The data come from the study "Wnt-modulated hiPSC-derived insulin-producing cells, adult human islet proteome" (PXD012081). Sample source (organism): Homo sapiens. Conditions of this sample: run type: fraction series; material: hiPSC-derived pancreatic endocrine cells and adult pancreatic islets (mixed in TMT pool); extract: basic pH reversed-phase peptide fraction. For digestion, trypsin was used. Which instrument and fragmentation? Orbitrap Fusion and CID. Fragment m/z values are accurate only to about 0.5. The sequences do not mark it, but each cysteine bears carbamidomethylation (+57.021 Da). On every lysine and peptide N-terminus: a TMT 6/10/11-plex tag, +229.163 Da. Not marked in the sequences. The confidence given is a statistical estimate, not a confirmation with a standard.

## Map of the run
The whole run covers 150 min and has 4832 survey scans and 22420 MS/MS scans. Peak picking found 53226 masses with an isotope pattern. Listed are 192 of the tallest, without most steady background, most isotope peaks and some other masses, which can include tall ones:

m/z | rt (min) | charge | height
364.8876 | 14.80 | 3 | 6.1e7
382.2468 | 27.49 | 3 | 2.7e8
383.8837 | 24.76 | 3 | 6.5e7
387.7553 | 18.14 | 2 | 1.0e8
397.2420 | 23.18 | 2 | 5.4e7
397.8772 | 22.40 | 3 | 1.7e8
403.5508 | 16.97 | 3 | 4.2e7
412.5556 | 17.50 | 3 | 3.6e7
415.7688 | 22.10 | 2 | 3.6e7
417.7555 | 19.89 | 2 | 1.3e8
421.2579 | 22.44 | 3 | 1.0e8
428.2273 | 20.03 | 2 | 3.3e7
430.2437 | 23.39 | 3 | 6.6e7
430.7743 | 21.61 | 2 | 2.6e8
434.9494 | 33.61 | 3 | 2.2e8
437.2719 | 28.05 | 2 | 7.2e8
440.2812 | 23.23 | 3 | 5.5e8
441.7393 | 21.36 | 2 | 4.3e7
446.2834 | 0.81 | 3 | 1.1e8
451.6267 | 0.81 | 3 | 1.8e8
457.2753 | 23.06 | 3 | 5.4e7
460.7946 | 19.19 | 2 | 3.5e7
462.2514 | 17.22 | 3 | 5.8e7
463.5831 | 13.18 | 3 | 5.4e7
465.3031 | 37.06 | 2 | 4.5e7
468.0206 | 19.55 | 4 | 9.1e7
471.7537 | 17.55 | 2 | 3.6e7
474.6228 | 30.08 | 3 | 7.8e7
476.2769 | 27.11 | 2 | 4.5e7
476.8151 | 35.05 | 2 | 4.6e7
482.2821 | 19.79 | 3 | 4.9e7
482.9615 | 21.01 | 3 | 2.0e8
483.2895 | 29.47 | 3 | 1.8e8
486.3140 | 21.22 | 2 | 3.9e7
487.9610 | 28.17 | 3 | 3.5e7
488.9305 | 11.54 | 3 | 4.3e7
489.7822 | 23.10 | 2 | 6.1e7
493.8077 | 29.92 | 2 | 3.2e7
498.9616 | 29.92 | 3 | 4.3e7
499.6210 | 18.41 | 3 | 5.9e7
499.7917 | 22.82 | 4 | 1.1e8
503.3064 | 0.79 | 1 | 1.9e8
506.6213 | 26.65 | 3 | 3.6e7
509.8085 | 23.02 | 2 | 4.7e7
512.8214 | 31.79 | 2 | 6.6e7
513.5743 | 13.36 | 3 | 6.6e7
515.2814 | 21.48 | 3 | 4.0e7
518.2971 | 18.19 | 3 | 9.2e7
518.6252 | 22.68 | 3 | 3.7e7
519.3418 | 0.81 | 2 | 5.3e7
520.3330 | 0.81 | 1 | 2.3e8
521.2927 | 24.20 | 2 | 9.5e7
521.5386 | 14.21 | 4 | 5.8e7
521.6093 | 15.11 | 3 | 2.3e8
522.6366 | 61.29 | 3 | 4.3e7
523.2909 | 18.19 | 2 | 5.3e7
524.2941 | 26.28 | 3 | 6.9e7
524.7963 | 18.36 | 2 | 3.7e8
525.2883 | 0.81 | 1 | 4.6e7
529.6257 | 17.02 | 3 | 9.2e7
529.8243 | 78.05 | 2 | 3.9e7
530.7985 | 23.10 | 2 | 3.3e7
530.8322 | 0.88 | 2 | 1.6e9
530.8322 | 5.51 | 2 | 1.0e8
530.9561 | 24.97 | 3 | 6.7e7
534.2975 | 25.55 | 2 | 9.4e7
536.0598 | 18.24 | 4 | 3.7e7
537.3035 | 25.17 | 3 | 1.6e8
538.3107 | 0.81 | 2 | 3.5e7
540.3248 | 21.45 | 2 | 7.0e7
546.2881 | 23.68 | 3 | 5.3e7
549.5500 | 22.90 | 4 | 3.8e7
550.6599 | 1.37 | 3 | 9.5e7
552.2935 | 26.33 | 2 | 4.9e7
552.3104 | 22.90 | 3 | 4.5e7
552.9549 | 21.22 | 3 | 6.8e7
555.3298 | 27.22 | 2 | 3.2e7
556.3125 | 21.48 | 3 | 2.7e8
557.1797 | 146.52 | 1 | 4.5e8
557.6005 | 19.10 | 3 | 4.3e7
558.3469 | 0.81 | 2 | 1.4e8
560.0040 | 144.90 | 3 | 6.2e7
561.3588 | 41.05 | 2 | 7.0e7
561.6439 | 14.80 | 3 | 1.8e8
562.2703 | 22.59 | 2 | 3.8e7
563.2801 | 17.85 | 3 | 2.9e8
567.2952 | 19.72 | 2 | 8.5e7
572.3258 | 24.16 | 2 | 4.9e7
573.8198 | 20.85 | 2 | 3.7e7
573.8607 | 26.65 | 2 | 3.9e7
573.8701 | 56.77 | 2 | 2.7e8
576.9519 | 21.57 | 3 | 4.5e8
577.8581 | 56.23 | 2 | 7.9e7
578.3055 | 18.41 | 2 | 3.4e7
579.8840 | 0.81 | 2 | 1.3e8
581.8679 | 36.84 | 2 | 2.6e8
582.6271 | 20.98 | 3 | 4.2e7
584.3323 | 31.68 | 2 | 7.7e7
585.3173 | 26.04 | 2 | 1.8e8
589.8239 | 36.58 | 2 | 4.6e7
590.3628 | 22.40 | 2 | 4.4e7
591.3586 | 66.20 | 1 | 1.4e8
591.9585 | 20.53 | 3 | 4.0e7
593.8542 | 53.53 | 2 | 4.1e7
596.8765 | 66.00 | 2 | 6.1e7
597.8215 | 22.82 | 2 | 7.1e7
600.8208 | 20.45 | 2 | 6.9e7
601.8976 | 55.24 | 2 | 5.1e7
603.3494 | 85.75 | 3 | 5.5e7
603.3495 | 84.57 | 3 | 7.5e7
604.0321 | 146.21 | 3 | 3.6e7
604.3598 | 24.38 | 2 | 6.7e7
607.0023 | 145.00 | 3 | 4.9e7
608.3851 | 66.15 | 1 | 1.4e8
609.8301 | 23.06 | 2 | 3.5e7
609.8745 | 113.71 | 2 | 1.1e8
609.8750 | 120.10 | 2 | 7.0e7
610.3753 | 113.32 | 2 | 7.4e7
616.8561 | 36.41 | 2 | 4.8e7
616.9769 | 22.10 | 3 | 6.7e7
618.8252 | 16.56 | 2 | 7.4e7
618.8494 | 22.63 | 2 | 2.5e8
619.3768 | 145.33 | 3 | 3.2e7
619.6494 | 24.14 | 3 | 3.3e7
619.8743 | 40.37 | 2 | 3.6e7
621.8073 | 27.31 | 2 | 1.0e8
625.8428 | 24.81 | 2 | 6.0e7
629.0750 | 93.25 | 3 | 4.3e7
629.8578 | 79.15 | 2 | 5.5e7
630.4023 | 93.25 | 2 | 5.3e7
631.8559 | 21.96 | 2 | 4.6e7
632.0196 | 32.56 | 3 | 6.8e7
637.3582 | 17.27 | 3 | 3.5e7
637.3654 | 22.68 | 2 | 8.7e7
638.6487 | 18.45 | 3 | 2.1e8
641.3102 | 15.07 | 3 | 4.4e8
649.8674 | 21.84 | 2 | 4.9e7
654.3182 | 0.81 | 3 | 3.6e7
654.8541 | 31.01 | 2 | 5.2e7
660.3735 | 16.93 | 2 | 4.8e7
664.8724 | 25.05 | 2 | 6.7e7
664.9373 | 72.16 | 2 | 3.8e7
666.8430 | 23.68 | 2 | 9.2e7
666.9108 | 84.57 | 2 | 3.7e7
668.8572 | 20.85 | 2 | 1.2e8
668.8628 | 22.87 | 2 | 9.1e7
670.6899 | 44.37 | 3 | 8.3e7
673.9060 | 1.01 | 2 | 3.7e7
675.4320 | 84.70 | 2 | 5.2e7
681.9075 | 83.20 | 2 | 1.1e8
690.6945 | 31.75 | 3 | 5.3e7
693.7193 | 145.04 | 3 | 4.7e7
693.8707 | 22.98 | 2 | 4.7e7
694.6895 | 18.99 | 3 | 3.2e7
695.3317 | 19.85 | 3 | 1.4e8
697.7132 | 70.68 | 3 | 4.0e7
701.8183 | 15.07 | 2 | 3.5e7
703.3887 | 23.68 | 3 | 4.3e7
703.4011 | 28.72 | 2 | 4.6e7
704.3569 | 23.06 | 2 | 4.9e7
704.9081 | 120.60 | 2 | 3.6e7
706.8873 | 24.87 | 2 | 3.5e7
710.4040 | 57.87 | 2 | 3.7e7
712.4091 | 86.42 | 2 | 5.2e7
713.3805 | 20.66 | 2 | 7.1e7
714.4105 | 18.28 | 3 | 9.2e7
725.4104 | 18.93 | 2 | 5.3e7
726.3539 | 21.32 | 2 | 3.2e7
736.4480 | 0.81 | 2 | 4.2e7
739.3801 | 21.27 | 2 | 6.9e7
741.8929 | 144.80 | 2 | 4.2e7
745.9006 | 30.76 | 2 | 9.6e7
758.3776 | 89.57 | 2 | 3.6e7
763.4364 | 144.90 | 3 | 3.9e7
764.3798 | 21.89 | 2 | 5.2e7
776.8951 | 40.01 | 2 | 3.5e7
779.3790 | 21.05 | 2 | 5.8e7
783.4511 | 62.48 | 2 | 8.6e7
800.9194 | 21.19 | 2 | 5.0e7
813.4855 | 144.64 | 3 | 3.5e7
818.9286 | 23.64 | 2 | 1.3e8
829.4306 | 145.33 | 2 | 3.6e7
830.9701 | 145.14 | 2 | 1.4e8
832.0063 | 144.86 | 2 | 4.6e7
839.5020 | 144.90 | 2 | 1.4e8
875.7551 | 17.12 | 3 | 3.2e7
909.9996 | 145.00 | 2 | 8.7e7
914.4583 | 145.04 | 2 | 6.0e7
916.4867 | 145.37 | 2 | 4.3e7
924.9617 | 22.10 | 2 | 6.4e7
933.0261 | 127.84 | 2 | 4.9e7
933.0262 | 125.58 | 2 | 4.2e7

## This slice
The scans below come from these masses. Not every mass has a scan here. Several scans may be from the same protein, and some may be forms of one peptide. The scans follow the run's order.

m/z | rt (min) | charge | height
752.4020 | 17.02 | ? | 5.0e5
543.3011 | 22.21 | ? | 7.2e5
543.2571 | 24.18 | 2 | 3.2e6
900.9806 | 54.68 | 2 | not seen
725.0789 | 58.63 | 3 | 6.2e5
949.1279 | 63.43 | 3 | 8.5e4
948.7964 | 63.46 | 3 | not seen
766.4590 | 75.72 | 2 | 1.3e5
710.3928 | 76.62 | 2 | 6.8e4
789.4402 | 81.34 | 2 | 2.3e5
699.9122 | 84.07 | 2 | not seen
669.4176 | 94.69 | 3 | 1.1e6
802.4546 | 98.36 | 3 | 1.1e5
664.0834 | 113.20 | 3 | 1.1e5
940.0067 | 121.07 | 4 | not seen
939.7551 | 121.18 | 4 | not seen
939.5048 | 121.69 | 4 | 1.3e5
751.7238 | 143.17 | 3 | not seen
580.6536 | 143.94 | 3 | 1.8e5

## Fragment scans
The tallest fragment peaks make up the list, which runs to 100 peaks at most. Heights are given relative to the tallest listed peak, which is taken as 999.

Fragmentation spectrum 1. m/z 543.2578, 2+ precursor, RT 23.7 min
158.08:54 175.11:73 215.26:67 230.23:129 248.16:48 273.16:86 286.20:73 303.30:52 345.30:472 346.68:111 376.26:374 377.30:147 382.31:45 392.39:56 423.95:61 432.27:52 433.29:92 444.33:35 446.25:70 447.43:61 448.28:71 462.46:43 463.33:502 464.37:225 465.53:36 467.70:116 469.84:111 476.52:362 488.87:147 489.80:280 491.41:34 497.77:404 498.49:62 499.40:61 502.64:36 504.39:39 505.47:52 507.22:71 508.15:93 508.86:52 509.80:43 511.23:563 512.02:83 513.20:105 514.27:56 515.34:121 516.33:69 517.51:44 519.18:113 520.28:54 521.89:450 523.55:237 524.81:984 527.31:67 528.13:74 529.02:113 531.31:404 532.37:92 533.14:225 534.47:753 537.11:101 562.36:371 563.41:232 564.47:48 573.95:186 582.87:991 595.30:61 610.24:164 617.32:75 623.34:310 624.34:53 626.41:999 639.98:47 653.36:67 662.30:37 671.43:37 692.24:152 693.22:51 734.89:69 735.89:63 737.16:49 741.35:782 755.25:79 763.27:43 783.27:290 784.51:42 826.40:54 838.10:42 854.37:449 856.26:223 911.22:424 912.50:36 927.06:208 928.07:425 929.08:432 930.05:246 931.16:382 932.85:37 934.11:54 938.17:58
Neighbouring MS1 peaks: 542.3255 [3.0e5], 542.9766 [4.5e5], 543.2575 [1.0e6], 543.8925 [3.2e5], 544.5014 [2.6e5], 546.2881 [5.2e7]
Ranking:
1. DMFCAGR [high, 99%]
From: T-complex protein 1 subunit eta (CCT7, Q99832)
Peaks accounted for: y1-17 = 158.08; y1 = 175.11; y3-17 = 286.20; y3 = 303.30; b1 = 345.30; y4-17 = 446.25; a2 = 448.28; y4 = 463.33; precursor-18^2 = 534.47; a3 = 595.30; y5 = 610.24; b3 = 623.34; b3 13C = 624.34; y6 = 741.35; b4 = 783.27; b5 = 854.37

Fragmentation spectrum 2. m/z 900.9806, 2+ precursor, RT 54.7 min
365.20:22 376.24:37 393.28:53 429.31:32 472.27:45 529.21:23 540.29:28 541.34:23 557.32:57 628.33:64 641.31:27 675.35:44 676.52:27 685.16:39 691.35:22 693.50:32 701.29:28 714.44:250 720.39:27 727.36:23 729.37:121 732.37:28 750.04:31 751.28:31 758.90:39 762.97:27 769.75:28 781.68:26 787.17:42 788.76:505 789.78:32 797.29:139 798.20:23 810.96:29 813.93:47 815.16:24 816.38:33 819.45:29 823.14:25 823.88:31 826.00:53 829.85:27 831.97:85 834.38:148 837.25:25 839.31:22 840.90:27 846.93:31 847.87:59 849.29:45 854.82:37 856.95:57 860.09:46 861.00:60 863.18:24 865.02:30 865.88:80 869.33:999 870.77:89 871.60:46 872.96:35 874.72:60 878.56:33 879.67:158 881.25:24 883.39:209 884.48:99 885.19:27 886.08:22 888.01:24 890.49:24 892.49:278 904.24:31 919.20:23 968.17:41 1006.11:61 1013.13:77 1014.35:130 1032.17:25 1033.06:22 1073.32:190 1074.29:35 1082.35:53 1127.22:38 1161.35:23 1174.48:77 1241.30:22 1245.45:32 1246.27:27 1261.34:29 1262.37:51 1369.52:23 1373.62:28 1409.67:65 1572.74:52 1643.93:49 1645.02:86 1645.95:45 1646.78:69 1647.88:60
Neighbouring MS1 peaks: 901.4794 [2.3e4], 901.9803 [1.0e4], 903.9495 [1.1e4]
Ranking:
1. YFTQEDINQGK [high, 98%]
From: Extracellular matrix organizing protein FRAS1 (FRAS1, Q86XX4)
Peaks accounted for: a1 = 365.20; y1 = 376.24; b1 = 393.28; b2 = 540.29; b3 = 641.31; y4 = 675.35; y5 = 788.76; y5 13C = 789.78

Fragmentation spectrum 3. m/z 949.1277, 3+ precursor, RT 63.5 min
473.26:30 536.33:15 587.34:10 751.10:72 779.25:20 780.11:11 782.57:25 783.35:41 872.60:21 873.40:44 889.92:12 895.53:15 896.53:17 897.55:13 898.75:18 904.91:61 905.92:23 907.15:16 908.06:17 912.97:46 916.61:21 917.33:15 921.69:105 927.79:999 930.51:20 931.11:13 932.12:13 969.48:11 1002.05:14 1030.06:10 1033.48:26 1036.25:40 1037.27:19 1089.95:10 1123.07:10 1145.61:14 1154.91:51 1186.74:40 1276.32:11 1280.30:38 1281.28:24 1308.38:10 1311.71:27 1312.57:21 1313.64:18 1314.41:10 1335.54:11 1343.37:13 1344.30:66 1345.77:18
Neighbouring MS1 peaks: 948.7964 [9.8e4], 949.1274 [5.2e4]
Ranking:
1. AGDELTKM[Oxidation]EDEDEQGWCK picked at isotope +1 [medium, 80%]
2. something unlisted [very low, 20%]
From: Protein kinase C and casein kinase substrate in neurons protein 2 (PACSIN2, Q9UNF0), if the peptide is right
Peaks accounted for: b3 = 473.26; y4 = 779.25; y4 13C = 780.11; b12^2 = 904.91; b14^2 = 1033.48; y6 = 1036.25; y6 13C = 1037.27; b16^2 = 1154.91; y15^2 = 1186.74; y8 = 1280.30; y8 13C = 1281.28

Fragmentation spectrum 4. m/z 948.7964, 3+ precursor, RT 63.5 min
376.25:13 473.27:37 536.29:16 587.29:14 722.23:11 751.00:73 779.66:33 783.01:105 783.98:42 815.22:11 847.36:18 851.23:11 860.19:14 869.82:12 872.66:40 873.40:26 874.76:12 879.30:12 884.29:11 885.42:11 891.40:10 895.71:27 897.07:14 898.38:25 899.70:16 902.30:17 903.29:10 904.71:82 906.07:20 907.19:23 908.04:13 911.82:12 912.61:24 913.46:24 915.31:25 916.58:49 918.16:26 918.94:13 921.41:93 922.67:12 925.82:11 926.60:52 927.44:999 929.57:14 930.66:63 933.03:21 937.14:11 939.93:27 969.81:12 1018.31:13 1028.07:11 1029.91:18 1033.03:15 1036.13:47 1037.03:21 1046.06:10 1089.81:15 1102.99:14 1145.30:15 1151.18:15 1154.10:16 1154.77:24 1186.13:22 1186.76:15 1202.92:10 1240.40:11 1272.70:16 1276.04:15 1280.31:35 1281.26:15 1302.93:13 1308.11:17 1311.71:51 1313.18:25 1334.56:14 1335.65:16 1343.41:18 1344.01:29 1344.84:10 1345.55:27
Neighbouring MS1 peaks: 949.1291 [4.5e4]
Ranking:
1. AGDELTKM[Oxidation]EDEDEQGWCK [high, 99%]
From: Protein kinase C and casein kinase substrate in neurons protein 2 (PACSIN2, Q9UNF0)
Peaks accounted for: b3 = 473.27; b10^2 = 783.01; b12^2 = 904.71; y5 = 907.19; y5 13C = 908.04; y8 = 1280.31; y8 13C = 1281.26

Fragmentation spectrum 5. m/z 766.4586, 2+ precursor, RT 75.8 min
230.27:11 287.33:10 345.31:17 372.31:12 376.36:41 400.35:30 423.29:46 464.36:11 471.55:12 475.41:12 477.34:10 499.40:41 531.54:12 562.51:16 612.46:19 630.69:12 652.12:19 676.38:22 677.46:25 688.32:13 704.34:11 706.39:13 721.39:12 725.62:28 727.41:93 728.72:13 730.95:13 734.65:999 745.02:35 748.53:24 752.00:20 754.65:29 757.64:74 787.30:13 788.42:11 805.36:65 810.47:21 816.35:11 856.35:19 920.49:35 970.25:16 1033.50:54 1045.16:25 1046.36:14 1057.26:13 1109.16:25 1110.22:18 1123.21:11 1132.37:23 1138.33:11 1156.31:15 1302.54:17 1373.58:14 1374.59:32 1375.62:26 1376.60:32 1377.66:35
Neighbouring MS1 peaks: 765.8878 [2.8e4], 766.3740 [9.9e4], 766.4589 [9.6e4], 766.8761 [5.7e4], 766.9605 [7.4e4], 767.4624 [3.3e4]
Ranking:
1. GLVLDENSVK [high, 99%]
From: Extracellular matrix organizing protein FRAS1 (FRAS1, Q86XX4)
Peaks accounted for: y1 = 376.36; b2 = 400.35; b3 = 499.40; y4 = 676.38; b5 = 727.41; precursor-18^2 = 757.64; y5 = 805.36; y6 = 920.49; y7 = 1033.50

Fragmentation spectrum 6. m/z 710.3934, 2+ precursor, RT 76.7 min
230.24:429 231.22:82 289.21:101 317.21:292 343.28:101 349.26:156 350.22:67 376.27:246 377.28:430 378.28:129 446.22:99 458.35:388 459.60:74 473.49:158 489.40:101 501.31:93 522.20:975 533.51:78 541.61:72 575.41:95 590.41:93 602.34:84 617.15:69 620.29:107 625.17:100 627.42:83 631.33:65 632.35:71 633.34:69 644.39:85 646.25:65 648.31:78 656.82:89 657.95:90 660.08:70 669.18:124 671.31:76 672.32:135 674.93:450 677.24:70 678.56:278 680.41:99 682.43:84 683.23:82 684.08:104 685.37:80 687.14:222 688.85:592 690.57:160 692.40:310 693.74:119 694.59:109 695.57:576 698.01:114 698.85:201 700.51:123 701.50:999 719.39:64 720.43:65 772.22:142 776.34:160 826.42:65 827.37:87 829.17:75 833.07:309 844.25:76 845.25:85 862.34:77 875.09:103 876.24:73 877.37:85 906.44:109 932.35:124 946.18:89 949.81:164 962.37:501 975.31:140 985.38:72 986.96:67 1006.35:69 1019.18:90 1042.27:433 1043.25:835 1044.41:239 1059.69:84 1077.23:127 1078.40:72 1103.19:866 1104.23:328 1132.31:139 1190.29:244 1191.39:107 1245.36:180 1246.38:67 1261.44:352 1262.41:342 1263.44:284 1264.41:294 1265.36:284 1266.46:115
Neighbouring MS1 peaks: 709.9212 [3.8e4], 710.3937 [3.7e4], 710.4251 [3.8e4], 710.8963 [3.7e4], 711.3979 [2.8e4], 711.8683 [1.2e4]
Ranking:
1. SPSFGAGEGLLR [fairly high, 95%]
From: Rho guanine nucleotide exchange factor 17 (ARHGEF17, Q96PE2)
Peaks accounted for: a1 = 289.21; b1 = 317.21; y4 = 458.35; b3 = 501.31; a4 = 620.29; y6 = 644.39; b4 = 648.31; a5 = 677.24; b5-18 = 687.14; precursor-18^2 = 701.50; y8 = 772.22; b6 = 776.34; b8 = 962.37; y10 = 1006.35; y11 = 1103.19; y11 13C = 1104.23; b10 = 1132.31

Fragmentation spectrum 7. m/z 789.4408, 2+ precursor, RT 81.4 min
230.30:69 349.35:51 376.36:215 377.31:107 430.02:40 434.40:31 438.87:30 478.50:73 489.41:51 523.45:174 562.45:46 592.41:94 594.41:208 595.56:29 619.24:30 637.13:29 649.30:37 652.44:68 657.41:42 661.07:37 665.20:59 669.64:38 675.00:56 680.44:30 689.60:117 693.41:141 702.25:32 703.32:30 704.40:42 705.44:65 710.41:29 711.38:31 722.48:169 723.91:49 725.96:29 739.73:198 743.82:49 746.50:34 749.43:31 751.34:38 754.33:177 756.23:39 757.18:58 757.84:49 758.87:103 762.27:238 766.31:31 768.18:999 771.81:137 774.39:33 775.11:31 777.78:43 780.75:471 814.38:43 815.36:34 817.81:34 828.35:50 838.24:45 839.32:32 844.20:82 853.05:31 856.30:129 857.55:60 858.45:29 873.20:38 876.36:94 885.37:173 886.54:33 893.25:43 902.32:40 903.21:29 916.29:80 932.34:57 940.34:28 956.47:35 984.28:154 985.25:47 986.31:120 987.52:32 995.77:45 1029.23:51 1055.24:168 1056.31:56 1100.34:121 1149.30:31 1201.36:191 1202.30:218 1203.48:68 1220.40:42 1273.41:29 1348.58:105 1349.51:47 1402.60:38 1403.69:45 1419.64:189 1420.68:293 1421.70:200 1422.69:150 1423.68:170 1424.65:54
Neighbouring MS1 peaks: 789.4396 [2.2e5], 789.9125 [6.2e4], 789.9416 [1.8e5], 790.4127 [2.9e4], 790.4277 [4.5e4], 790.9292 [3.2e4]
Ranking:
1. FTNTYQAFK [high, 99%]
From: Mitochondrial nicotinamide adenine dinucleotide transporter SLC25A51 (SLC25A51, Q9H1U9) (or a close relative)
Peaks accounted for: y1 = 376.36; y2 = 523.45; b3 or y8-18^2 = 592.41; y3 = 594.41; y3 13C = 595.56; b4 = 693.41; y4 = 722.48; precursor-18^2 = 780.75; b5-18 = 838.24; b5 = 856.30; y5 = 885.37; y5 13C = 886.54; b6 = 984.28; b6 13C = 985.25; y6 = 986.31; b7 = 1055.24; b7 13C = 1056.31; y7 = 1100.34; y8 = 1201.36; b8 = 1202.30; b8 13C = 1203.48

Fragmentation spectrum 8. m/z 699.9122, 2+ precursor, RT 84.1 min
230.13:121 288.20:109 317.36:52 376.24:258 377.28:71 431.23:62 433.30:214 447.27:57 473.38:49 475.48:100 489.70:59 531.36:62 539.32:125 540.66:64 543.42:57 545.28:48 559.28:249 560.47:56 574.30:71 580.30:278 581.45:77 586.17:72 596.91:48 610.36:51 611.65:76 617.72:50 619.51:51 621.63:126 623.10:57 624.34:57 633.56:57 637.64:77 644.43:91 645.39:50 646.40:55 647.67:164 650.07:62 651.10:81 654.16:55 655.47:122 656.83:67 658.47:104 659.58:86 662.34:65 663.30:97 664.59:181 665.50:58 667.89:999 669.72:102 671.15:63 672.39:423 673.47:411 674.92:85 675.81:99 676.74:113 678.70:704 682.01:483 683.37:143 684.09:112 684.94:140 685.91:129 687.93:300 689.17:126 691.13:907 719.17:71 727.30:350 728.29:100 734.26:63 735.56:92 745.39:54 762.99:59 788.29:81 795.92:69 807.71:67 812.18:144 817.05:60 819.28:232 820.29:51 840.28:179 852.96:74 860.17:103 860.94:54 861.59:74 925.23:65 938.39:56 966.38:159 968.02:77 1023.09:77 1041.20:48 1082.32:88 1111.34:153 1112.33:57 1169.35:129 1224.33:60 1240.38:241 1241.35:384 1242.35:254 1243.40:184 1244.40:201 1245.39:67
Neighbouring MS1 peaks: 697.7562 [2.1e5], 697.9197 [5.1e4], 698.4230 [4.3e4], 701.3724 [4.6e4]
Ranking:
1. SNQLFFGK [high, 99%]
From: Mitoguardin 2 (MIGA2, Q7L4E1)
Peaks accounted for: y1 = 376.24; y1 13C = 377.28; b2 = 431.23; y2 = 433.30; a3 = 531.36; b3 = 559.28; b3 13C = 560.47; y3 = 580.30; y3 13C = 581.45; b4 = 672.39; precursor-18^2 = 691.13; y4 = 727.30; y4 13C = 728.29; b5 = 819.28; b5 13C = 820.29; y5 = 840.28; b6 = 966.38; y7 = 1082.32

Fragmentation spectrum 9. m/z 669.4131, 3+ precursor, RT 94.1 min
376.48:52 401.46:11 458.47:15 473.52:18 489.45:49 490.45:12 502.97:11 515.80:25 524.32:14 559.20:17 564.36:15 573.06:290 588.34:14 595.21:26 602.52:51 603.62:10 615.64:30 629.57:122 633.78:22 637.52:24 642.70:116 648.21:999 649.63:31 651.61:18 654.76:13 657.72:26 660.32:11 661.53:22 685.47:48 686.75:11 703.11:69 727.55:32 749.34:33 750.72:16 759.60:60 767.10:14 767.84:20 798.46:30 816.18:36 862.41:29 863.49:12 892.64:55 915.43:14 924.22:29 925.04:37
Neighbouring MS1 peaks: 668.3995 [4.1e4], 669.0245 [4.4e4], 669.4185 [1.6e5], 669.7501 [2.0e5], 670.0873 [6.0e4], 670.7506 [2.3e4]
Ranking:
1. KTLNNDIM[Oxidation]LIK [high, 99%]
From: Serine protease 1 (PRSS1, P07477)
Peaks accounted for: y1 = 376.48; b6^2 = 573.06; y3 = 602.52; y3 13C = 603.62; b7^2 = 629.57; b8^2 = 703.11; b9^2 = 759.60; b10^2 = 816.18

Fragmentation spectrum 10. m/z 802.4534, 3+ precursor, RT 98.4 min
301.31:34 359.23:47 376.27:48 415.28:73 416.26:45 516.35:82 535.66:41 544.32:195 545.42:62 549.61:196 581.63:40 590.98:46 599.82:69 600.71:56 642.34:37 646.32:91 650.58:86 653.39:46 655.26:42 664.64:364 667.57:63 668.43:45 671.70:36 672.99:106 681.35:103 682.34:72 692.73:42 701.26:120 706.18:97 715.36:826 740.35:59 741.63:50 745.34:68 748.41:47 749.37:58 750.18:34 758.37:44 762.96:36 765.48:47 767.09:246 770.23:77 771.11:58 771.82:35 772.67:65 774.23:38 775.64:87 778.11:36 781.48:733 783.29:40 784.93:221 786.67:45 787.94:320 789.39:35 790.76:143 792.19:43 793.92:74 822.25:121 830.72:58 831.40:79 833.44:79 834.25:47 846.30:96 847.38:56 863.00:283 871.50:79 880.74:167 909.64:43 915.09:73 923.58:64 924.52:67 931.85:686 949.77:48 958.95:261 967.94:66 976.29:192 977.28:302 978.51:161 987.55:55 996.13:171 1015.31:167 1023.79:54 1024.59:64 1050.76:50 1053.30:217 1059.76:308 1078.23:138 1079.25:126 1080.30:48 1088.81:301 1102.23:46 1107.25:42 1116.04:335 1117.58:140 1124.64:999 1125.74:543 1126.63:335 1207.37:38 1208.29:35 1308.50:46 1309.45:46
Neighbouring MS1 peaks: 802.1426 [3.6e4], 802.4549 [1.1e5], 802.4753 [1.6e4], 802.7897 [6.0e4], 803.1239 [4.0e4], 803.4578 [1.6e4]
Ranking:
1. ANEPVKTETMTVSSLAIR [high, 99%]
From: a variant or close relative of Band 4.1-like protein 1 (EPB41L1, Q9H4G0)
Peaks accounted for: b1 = 301.31; y3 = 359.23; b2 = 415.28; a3 = 516.35; b3 = 544.32; b3 13C = 545.42; b6^2 = 549.61; y6 = 646.32; y16^3 or b8^2 = 664.64; b9-18^2 = 706.18; b9^2 = 715.36; b5 = 740.35; y7 = 745.34; b11-18^2 = 822.25; y13^2 = 833.44; y8 = 846.30; y8 13C = 847.38; b12^2 = 880.74; y15^2 = 931.85; y9 = 977.28; y16^2 = 996.13; b15-18^2 = 1015.31; y17^2 = 1053.30; b16^2 = 1059.76; b17^2 = 1116.04

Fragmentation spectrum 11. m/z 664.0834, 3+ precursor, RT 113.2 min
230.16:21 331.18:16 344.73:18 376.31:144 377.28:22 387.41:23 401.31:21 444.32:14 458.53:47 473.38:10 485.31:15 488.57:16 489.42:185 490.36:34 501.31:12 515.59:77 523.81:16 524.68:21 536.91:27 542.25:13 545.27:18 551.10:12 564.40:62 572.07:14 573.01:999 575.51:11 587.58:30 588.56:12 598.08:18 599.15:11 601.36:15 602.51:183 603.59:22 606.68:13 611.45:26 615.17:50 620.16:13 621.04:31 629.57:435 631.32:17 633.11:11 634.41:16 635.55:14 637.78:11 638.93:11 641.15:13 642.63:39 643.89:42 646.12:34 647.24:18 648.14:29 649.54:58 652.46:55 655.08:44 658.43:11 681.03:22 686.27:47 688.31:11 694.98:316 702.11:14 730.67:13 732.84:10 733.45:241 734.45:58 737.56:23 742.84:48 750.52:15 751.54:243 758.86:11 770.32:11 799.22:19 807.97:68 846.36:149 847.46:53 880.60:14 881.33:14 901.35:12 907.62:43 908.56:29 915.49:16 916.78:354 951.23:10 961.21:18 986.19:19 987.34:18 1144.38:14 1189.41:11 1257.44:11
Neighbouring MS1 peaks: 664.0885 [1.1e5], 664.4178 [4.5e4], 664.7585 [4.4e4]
Compared with scan 9, this peptide measures about 15.99 Da lighter. Shared peaks include that scan's b6^2, b7^2, y1 and y3. Moved by the same mass, divided by the ion's charge: scan 9's b8^2 to 694.98, b9^2 to 751.54, b10^2 to 807.97.
Ranking:
1. KTLNNDIMLIK [high, 99%]
From: Serine protease 1 (PRSS1, P07477)
Peaks accounted for: y1 = 376.31; y1 13C = 377.28; b3^2 = 401.31; b4^2 = 458.53; y2 = 489.42; y2 13C = 490.36; b5^2 = 515.59; b6^2 = 573.01; b1 = 587.58; b1 13C = 588.56; y3 = 602.51; y3 13C = 603.59; b7^2 = 629.57; b8^2 = 694.98; y4 = 733.45; y4 13C = 734.45; b9^2 = 751.54; b10^2 = 807.97

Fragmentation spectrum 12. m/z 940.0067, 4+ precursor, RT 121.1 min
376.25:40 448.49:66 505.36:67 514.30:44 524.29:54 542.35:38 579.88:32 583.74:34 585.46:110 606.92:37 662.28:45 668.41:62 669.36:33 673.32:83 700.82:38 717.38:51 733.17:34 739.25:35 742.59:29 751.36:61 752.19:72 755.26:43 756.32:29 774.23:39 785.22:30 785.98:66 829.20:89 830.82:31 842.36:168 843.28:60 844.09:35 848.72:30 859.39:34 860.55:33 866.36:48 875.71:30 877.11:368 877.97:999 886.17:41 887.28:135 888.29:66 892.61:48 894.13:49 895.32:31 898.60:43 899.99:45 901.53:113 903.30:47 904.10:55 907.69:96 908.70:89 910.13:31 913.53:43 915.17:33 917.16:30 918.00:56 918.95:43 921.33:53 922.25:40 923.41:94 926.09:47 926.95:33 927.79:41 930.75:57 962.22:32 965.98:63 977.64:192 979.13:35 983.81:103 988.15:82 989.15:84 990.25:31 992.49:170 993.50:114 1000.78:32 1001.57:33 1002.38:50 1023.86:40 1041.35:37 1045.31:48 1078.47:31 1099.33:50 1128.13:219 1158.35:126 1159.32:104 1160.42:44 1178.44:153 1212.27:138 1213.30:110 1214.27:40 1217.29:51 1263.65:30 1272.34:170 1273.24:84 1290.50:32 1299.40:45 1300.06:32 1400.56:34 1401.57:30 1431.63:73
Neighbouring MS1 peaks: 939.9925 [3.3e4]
Ranking:
1. ATDGVTLTGINQTGDQSLPSKPSSVSSYEK picked at isotope +2 [high, 99%]
From: a variant or close relative of Protein kinase C and casein kinase substrate in neurons protein 2 (PACSIN2, Q9UNF0)
Peaks accounted for: b5 = 673.32; y4 = 755.26; b6 = 774.23; y5 = 842.36; y5 13C = 843.28; y12^2 = 877.97; b7 = 887.28; b7 13C = 888.29; b16^2 = 901.53; y14^2 = 977.64; b8 = 988.15; b18-18^2 = 992.49; b9 = 1045.31; b10 = 1158.35; b10 13C = 1159.32; y18^2 = 1178.44; y9 = 1212.27; y9 13C = 1213.30; b11 = 1272.34; b11 13C = 1273.24; b12 = 1400.56; b12 13C = 1401.57

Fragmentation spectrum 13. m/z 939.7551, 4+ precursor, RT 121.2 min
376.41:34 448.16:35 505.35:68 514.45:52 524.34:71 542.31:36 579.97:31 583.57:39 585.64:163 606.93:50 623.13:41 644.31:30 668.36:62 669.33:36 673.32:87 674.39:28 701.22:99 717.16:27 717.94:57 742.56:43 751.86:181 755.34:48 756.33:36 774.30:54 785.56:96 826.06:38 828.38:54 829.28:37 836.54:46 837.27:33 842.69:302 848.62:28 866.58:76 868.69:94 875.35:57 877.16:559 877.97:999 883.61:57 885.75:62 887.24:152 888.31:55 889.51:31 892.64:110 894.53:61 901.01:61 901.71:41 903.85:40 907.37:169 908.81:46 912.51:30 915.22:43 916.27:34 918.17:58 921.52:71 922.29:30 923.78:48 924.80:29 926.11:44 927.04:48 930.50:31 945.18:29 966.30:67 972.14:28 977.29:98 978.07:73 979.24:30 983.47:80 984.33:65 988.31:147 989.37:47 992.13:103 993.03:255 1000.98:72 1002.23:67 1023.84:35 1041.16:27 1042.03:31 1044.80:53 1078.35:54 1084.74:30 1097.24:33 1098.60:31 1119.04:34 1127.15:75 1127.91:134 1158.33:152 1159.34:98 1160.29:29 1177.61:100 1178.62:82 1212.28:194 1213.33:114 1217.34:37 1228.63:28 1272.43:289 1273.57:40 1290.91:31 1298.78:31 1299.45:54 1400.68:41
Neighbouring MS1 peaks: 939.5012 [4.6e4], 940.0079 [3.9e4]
Ranking:
1. ATDGVTLTGINQTGDQSLPSKPSSVSSYEK picked at isotope +1 [medium, 75%]
2. ATDGVTLTGINQTGDQ[Deamidated]SLPSKPSSVSSYEK [very low, 5%]
3. ATDGVTLTGIN[Deamidated]QTGDQSLPSKPSSVSSYEK [very low, 5%]
4. something unlisted [very low, 15%]
From: a variant or close relative of Protein kinase C and casein kinase substrate in neurons protein 2 (PACSIN2, Q9UNF0)
Peaks accounted for under the best match: b5 = 673.32; b5 13C = 674.39; b6 = 774.30; y10^2 or y18^3 = 785.56; y12^2 = 877.97; b7 = 887.24; b7 13C = 888.31; y14^2 = 977.29; b8 = 988.31; b8 13C = 989.37; y17^2 = 1127.91; b10 = 1158.33; b10 13C = 1159.34; y9 = 1212.28; y9 13C = 1213.33; b11 = 1272.43; b11 13C = 1273.57; b12 = 1400.68

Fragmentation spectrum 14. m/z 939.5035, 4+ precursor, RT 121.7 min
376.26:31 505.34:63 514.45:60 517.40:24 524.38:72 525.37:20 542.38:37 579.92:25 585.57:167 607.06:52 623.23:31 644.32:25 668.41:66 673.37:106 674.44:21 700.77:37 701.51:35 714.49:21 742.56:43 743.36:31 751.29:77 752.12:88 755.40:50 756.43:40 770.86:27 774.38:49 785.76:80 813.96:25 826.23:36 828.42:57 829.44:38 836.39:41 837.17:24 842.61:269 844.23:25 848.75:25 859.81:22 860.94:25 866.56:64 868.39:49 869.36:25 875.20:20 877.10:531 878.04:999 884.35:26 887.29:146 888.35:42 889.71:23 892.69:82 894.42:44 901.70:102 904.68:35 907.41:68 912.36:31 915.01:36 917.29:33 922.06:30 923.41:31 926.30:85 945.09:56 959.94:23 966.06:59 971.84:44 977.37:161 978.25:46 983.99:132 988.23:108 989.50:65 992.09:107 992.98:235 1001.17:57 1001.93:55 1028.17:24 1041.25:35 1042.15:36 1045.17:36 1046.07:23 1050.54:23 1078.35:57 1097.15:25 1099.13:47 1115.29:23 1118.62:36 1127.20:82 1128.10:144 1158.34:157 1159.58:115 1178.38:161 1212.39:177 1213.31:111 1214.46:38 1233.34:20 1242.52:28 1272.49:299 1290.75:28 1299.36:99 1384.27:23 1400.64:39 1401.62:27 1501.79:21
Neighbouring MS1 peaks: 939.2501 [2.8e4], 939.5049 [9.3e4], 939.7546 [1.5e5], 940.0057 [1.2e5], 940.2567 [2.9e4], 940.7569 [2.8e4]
Ranking:
1. ATDGVTLTGINQTGDQSLPSKPSSVSSYEK [high, 99%]
From: a variant or close relative of Protein kinase C and casein kinase substrate in neurons protein 2 (PACSIN2, Q9UNF0)
Peaks accounted for: b5 = 673.37; b5 13C = 674.44; y17^3 = 752.12; b6 = 774.38; y12^2 = 877.10; b7 = 887.29; b7 13C = 888.35; b16^2 = 901.70; y14^2 = 977.37; b8 = 988.23; y8 = 1115.29; b10 = 1158.34; y18^2 = 1178.38; y9 = 1212.39; y9 13C = 1213.31; b11 = 1272.49; y20^2 = 1299.36; b12 = 1400.64; b12 13C = 1401.62

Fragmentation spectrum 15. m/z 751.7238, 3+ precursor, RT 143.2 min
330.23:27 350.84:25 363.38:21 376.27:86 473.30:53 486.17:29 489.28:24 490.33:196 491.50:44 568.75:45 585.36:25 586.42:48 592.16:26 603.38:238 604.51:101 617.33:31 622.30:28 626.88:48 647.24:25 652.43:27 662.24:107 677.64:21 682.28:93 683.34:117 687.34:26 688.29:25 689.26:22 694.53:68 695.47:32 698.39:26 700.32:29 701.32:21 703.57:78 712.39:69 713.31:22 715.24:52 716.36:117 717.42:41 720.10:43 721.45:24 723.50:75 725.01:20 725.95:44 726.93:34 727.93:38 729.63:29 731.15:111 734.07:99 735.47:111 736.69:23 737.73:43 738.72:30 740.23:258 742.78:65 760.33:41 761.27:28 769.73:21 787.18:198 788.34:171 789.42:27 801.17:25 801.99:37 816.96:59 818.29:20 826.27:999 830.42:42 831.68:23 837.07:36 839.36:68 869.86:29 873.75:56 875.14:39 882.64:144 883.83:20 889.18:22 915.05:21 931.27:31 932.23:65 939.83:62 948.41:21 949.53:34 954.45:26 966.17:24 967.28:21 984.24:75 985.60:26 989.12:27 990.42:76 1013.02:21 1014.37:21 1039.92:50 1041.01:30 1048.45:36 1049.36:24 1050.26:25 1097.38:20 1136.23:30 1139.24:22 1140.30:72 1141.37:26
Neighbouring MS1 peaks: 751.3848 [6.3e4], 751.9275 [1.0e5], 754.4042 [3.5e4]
Ranking:
1. QLCDN[Deamidated]AGFDATNILNK [medium, 75%]
2. Q[Deamidated]LCDNAGFDATNILNK [very low, 20%]
From: T-complex protein 1 subunit eta (CCT7, Q99832)
Peaks accounted for under the best match: a1 = 330.23; y1 = 376.27; y2 = 490.33; y2 13C = 491.50; y3 = 603.38; y3 13C = 604.51; b10^2 = 662.24; y4 = 716.36; y4 13C = 717.42; b13^2 = 826.27; y5 = 830.42; b14^2 = 882.64

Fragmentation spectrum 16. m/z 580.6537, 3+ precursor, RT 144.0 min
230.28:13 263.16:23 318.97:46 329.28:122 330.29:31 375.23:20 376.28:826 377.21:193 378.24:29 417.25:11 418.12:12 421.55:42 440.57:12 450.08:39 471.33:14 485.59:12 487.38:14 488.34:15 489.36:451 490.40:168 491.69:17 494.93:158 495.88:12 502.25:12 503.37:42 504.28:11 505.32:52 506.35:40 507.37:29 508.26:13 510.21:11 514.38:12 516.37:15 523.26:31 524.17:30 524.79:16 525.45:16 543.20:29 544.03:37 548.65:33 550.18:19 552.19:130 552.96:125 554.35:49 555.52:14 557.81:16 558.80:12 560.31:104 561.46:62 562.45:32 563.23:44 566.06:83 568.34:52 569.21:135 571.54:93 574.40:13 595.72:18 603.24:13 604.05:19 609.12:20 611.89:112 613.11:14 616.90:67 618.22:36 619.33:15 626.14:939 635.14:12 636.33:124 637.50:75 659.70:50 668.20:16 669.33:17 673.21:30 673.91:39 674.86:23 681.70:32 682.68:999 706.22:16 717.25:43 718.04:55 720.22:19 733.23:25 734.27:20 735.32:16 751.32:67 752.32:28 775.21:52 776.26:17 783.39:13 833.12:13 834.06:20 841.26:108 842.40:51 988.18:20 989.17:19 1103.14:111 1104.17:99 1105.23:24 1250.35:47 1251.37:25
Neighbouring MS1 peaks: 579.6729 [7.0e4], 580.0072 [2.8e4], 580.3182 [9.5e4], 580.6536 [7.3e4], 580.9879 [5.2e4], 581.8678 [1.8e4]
Ranking:
1. VPQDGDFDFLK picked at isotope +1 [fairly high, 90%]
2. FLEQSMRENK [very low, 5%]
From: Serine/threonine-protein kinase 3 (STK3, Q13188)
Peaks accounted for under the best match: b1 = 329.28; y1 = 376.28; y1 13C = 377.21; y2 = 489.36; y2 13C = 490.40; b7^2 = 494.93; b8-18^2 = 543.20; b8^2 = 552.19; b3 = 554.35; b3 13C = 555.52; b9^2 = 626.14; y3 = 636.33; b10^2 = 682.68; y4 = 751.32; y4 13C = 752.32; b6 = 841.26; b6 13C = 842.40; b9 = 1250.35; b9 13C = 1251.37

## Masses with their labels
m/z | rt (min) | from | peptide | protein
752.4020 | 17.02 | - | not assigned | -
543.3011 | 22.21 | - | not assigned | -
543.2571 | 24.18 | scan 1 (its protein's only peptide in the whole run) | DMFCAGR | CCT7 (rests on one peptide)
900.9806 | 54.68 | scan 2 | YFTQEDINQGK | FRAS1
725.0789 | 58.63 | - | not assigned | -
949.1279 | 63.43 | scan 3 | AGDELTKM[Oxidation]EDEDEQGWCK picked at isotope +1 (uncertain) | PACSIN2, if the peptide is right
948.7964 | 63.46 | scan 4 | AGDELTKM[Oxidation]EDEDEQGWCK | PACSIN2
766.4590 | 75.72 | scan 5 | GLVLDENSVK | FRAS1
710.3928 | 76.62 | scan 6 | SPSFGAGEGLLR | ARHGEF17
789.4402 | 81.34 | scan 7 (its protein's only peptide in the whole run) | FTNTYQAFK | SLC25A51 (or a close relative) (rests on one peptide)
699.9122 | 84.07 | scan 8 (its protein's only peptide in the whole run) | SNQLFFGK | MIGA2 (rests on one peptide)
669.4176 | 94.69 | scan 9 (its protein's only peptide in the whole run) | KTLNNDIM[Oxidation]LIK | PRSS1 (rests on one peptide)
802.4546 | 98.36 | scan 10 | ANEPVKTETMTVSSLAIR | a variant or close relative of EPB41L1
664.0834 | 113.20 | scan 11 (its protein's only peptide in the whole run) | KTLNNDIMLIK | PRSS1 (rests on one peptide)
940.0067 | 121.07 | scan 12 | ATDGVTLTGINQTGDQSLPSKPSSVSSYEK picked at isotope +2 | a variant or close relative of PACSIN2
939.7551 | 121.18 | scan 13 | ATDGVTLTGINQTGDQSLPSKPSSVSSYEK picked at isotope +1 (modification uncertain) | a variant or close relative of PACSIN2
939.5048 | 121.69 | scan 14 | ATDGVTLTGINQTGDQSLPSKPSSVSSYEK | a variant or close relative of PACSIN2
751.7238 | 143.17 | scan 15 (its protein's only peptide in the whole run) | QLCDN[Deamidated]AGFDATNILNK (site uncertain) | CCT7 (rests on one peptide)
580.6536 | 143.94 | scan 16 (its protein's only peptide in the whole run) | VPQDGDFDFLK picked at isotope +1 | STK3 (rests on one peptide)

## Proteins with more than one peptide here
- Scans 1 and 15: 2 peptides of T-complex protein 1 subunit eta (CCT7, Q99832). These scans cover residues 307-313 and 448-463 of its 543 residues.
- Scans 2 and 5: 2 peptides of Extracellular matrix organizing protein FRAS1 (FRAS1, Q86XX4). These scans cover residues 1528-1538 and 2207-2216 of its 4008 residues.
- Scans 4, 12, 13 and 14: 2 peptides of Protein kinase C and casein kinase substrate in neurons protein 2 (PACSIN2, Q9UNF0) or of its close relatives. Scan 3 may belong here too.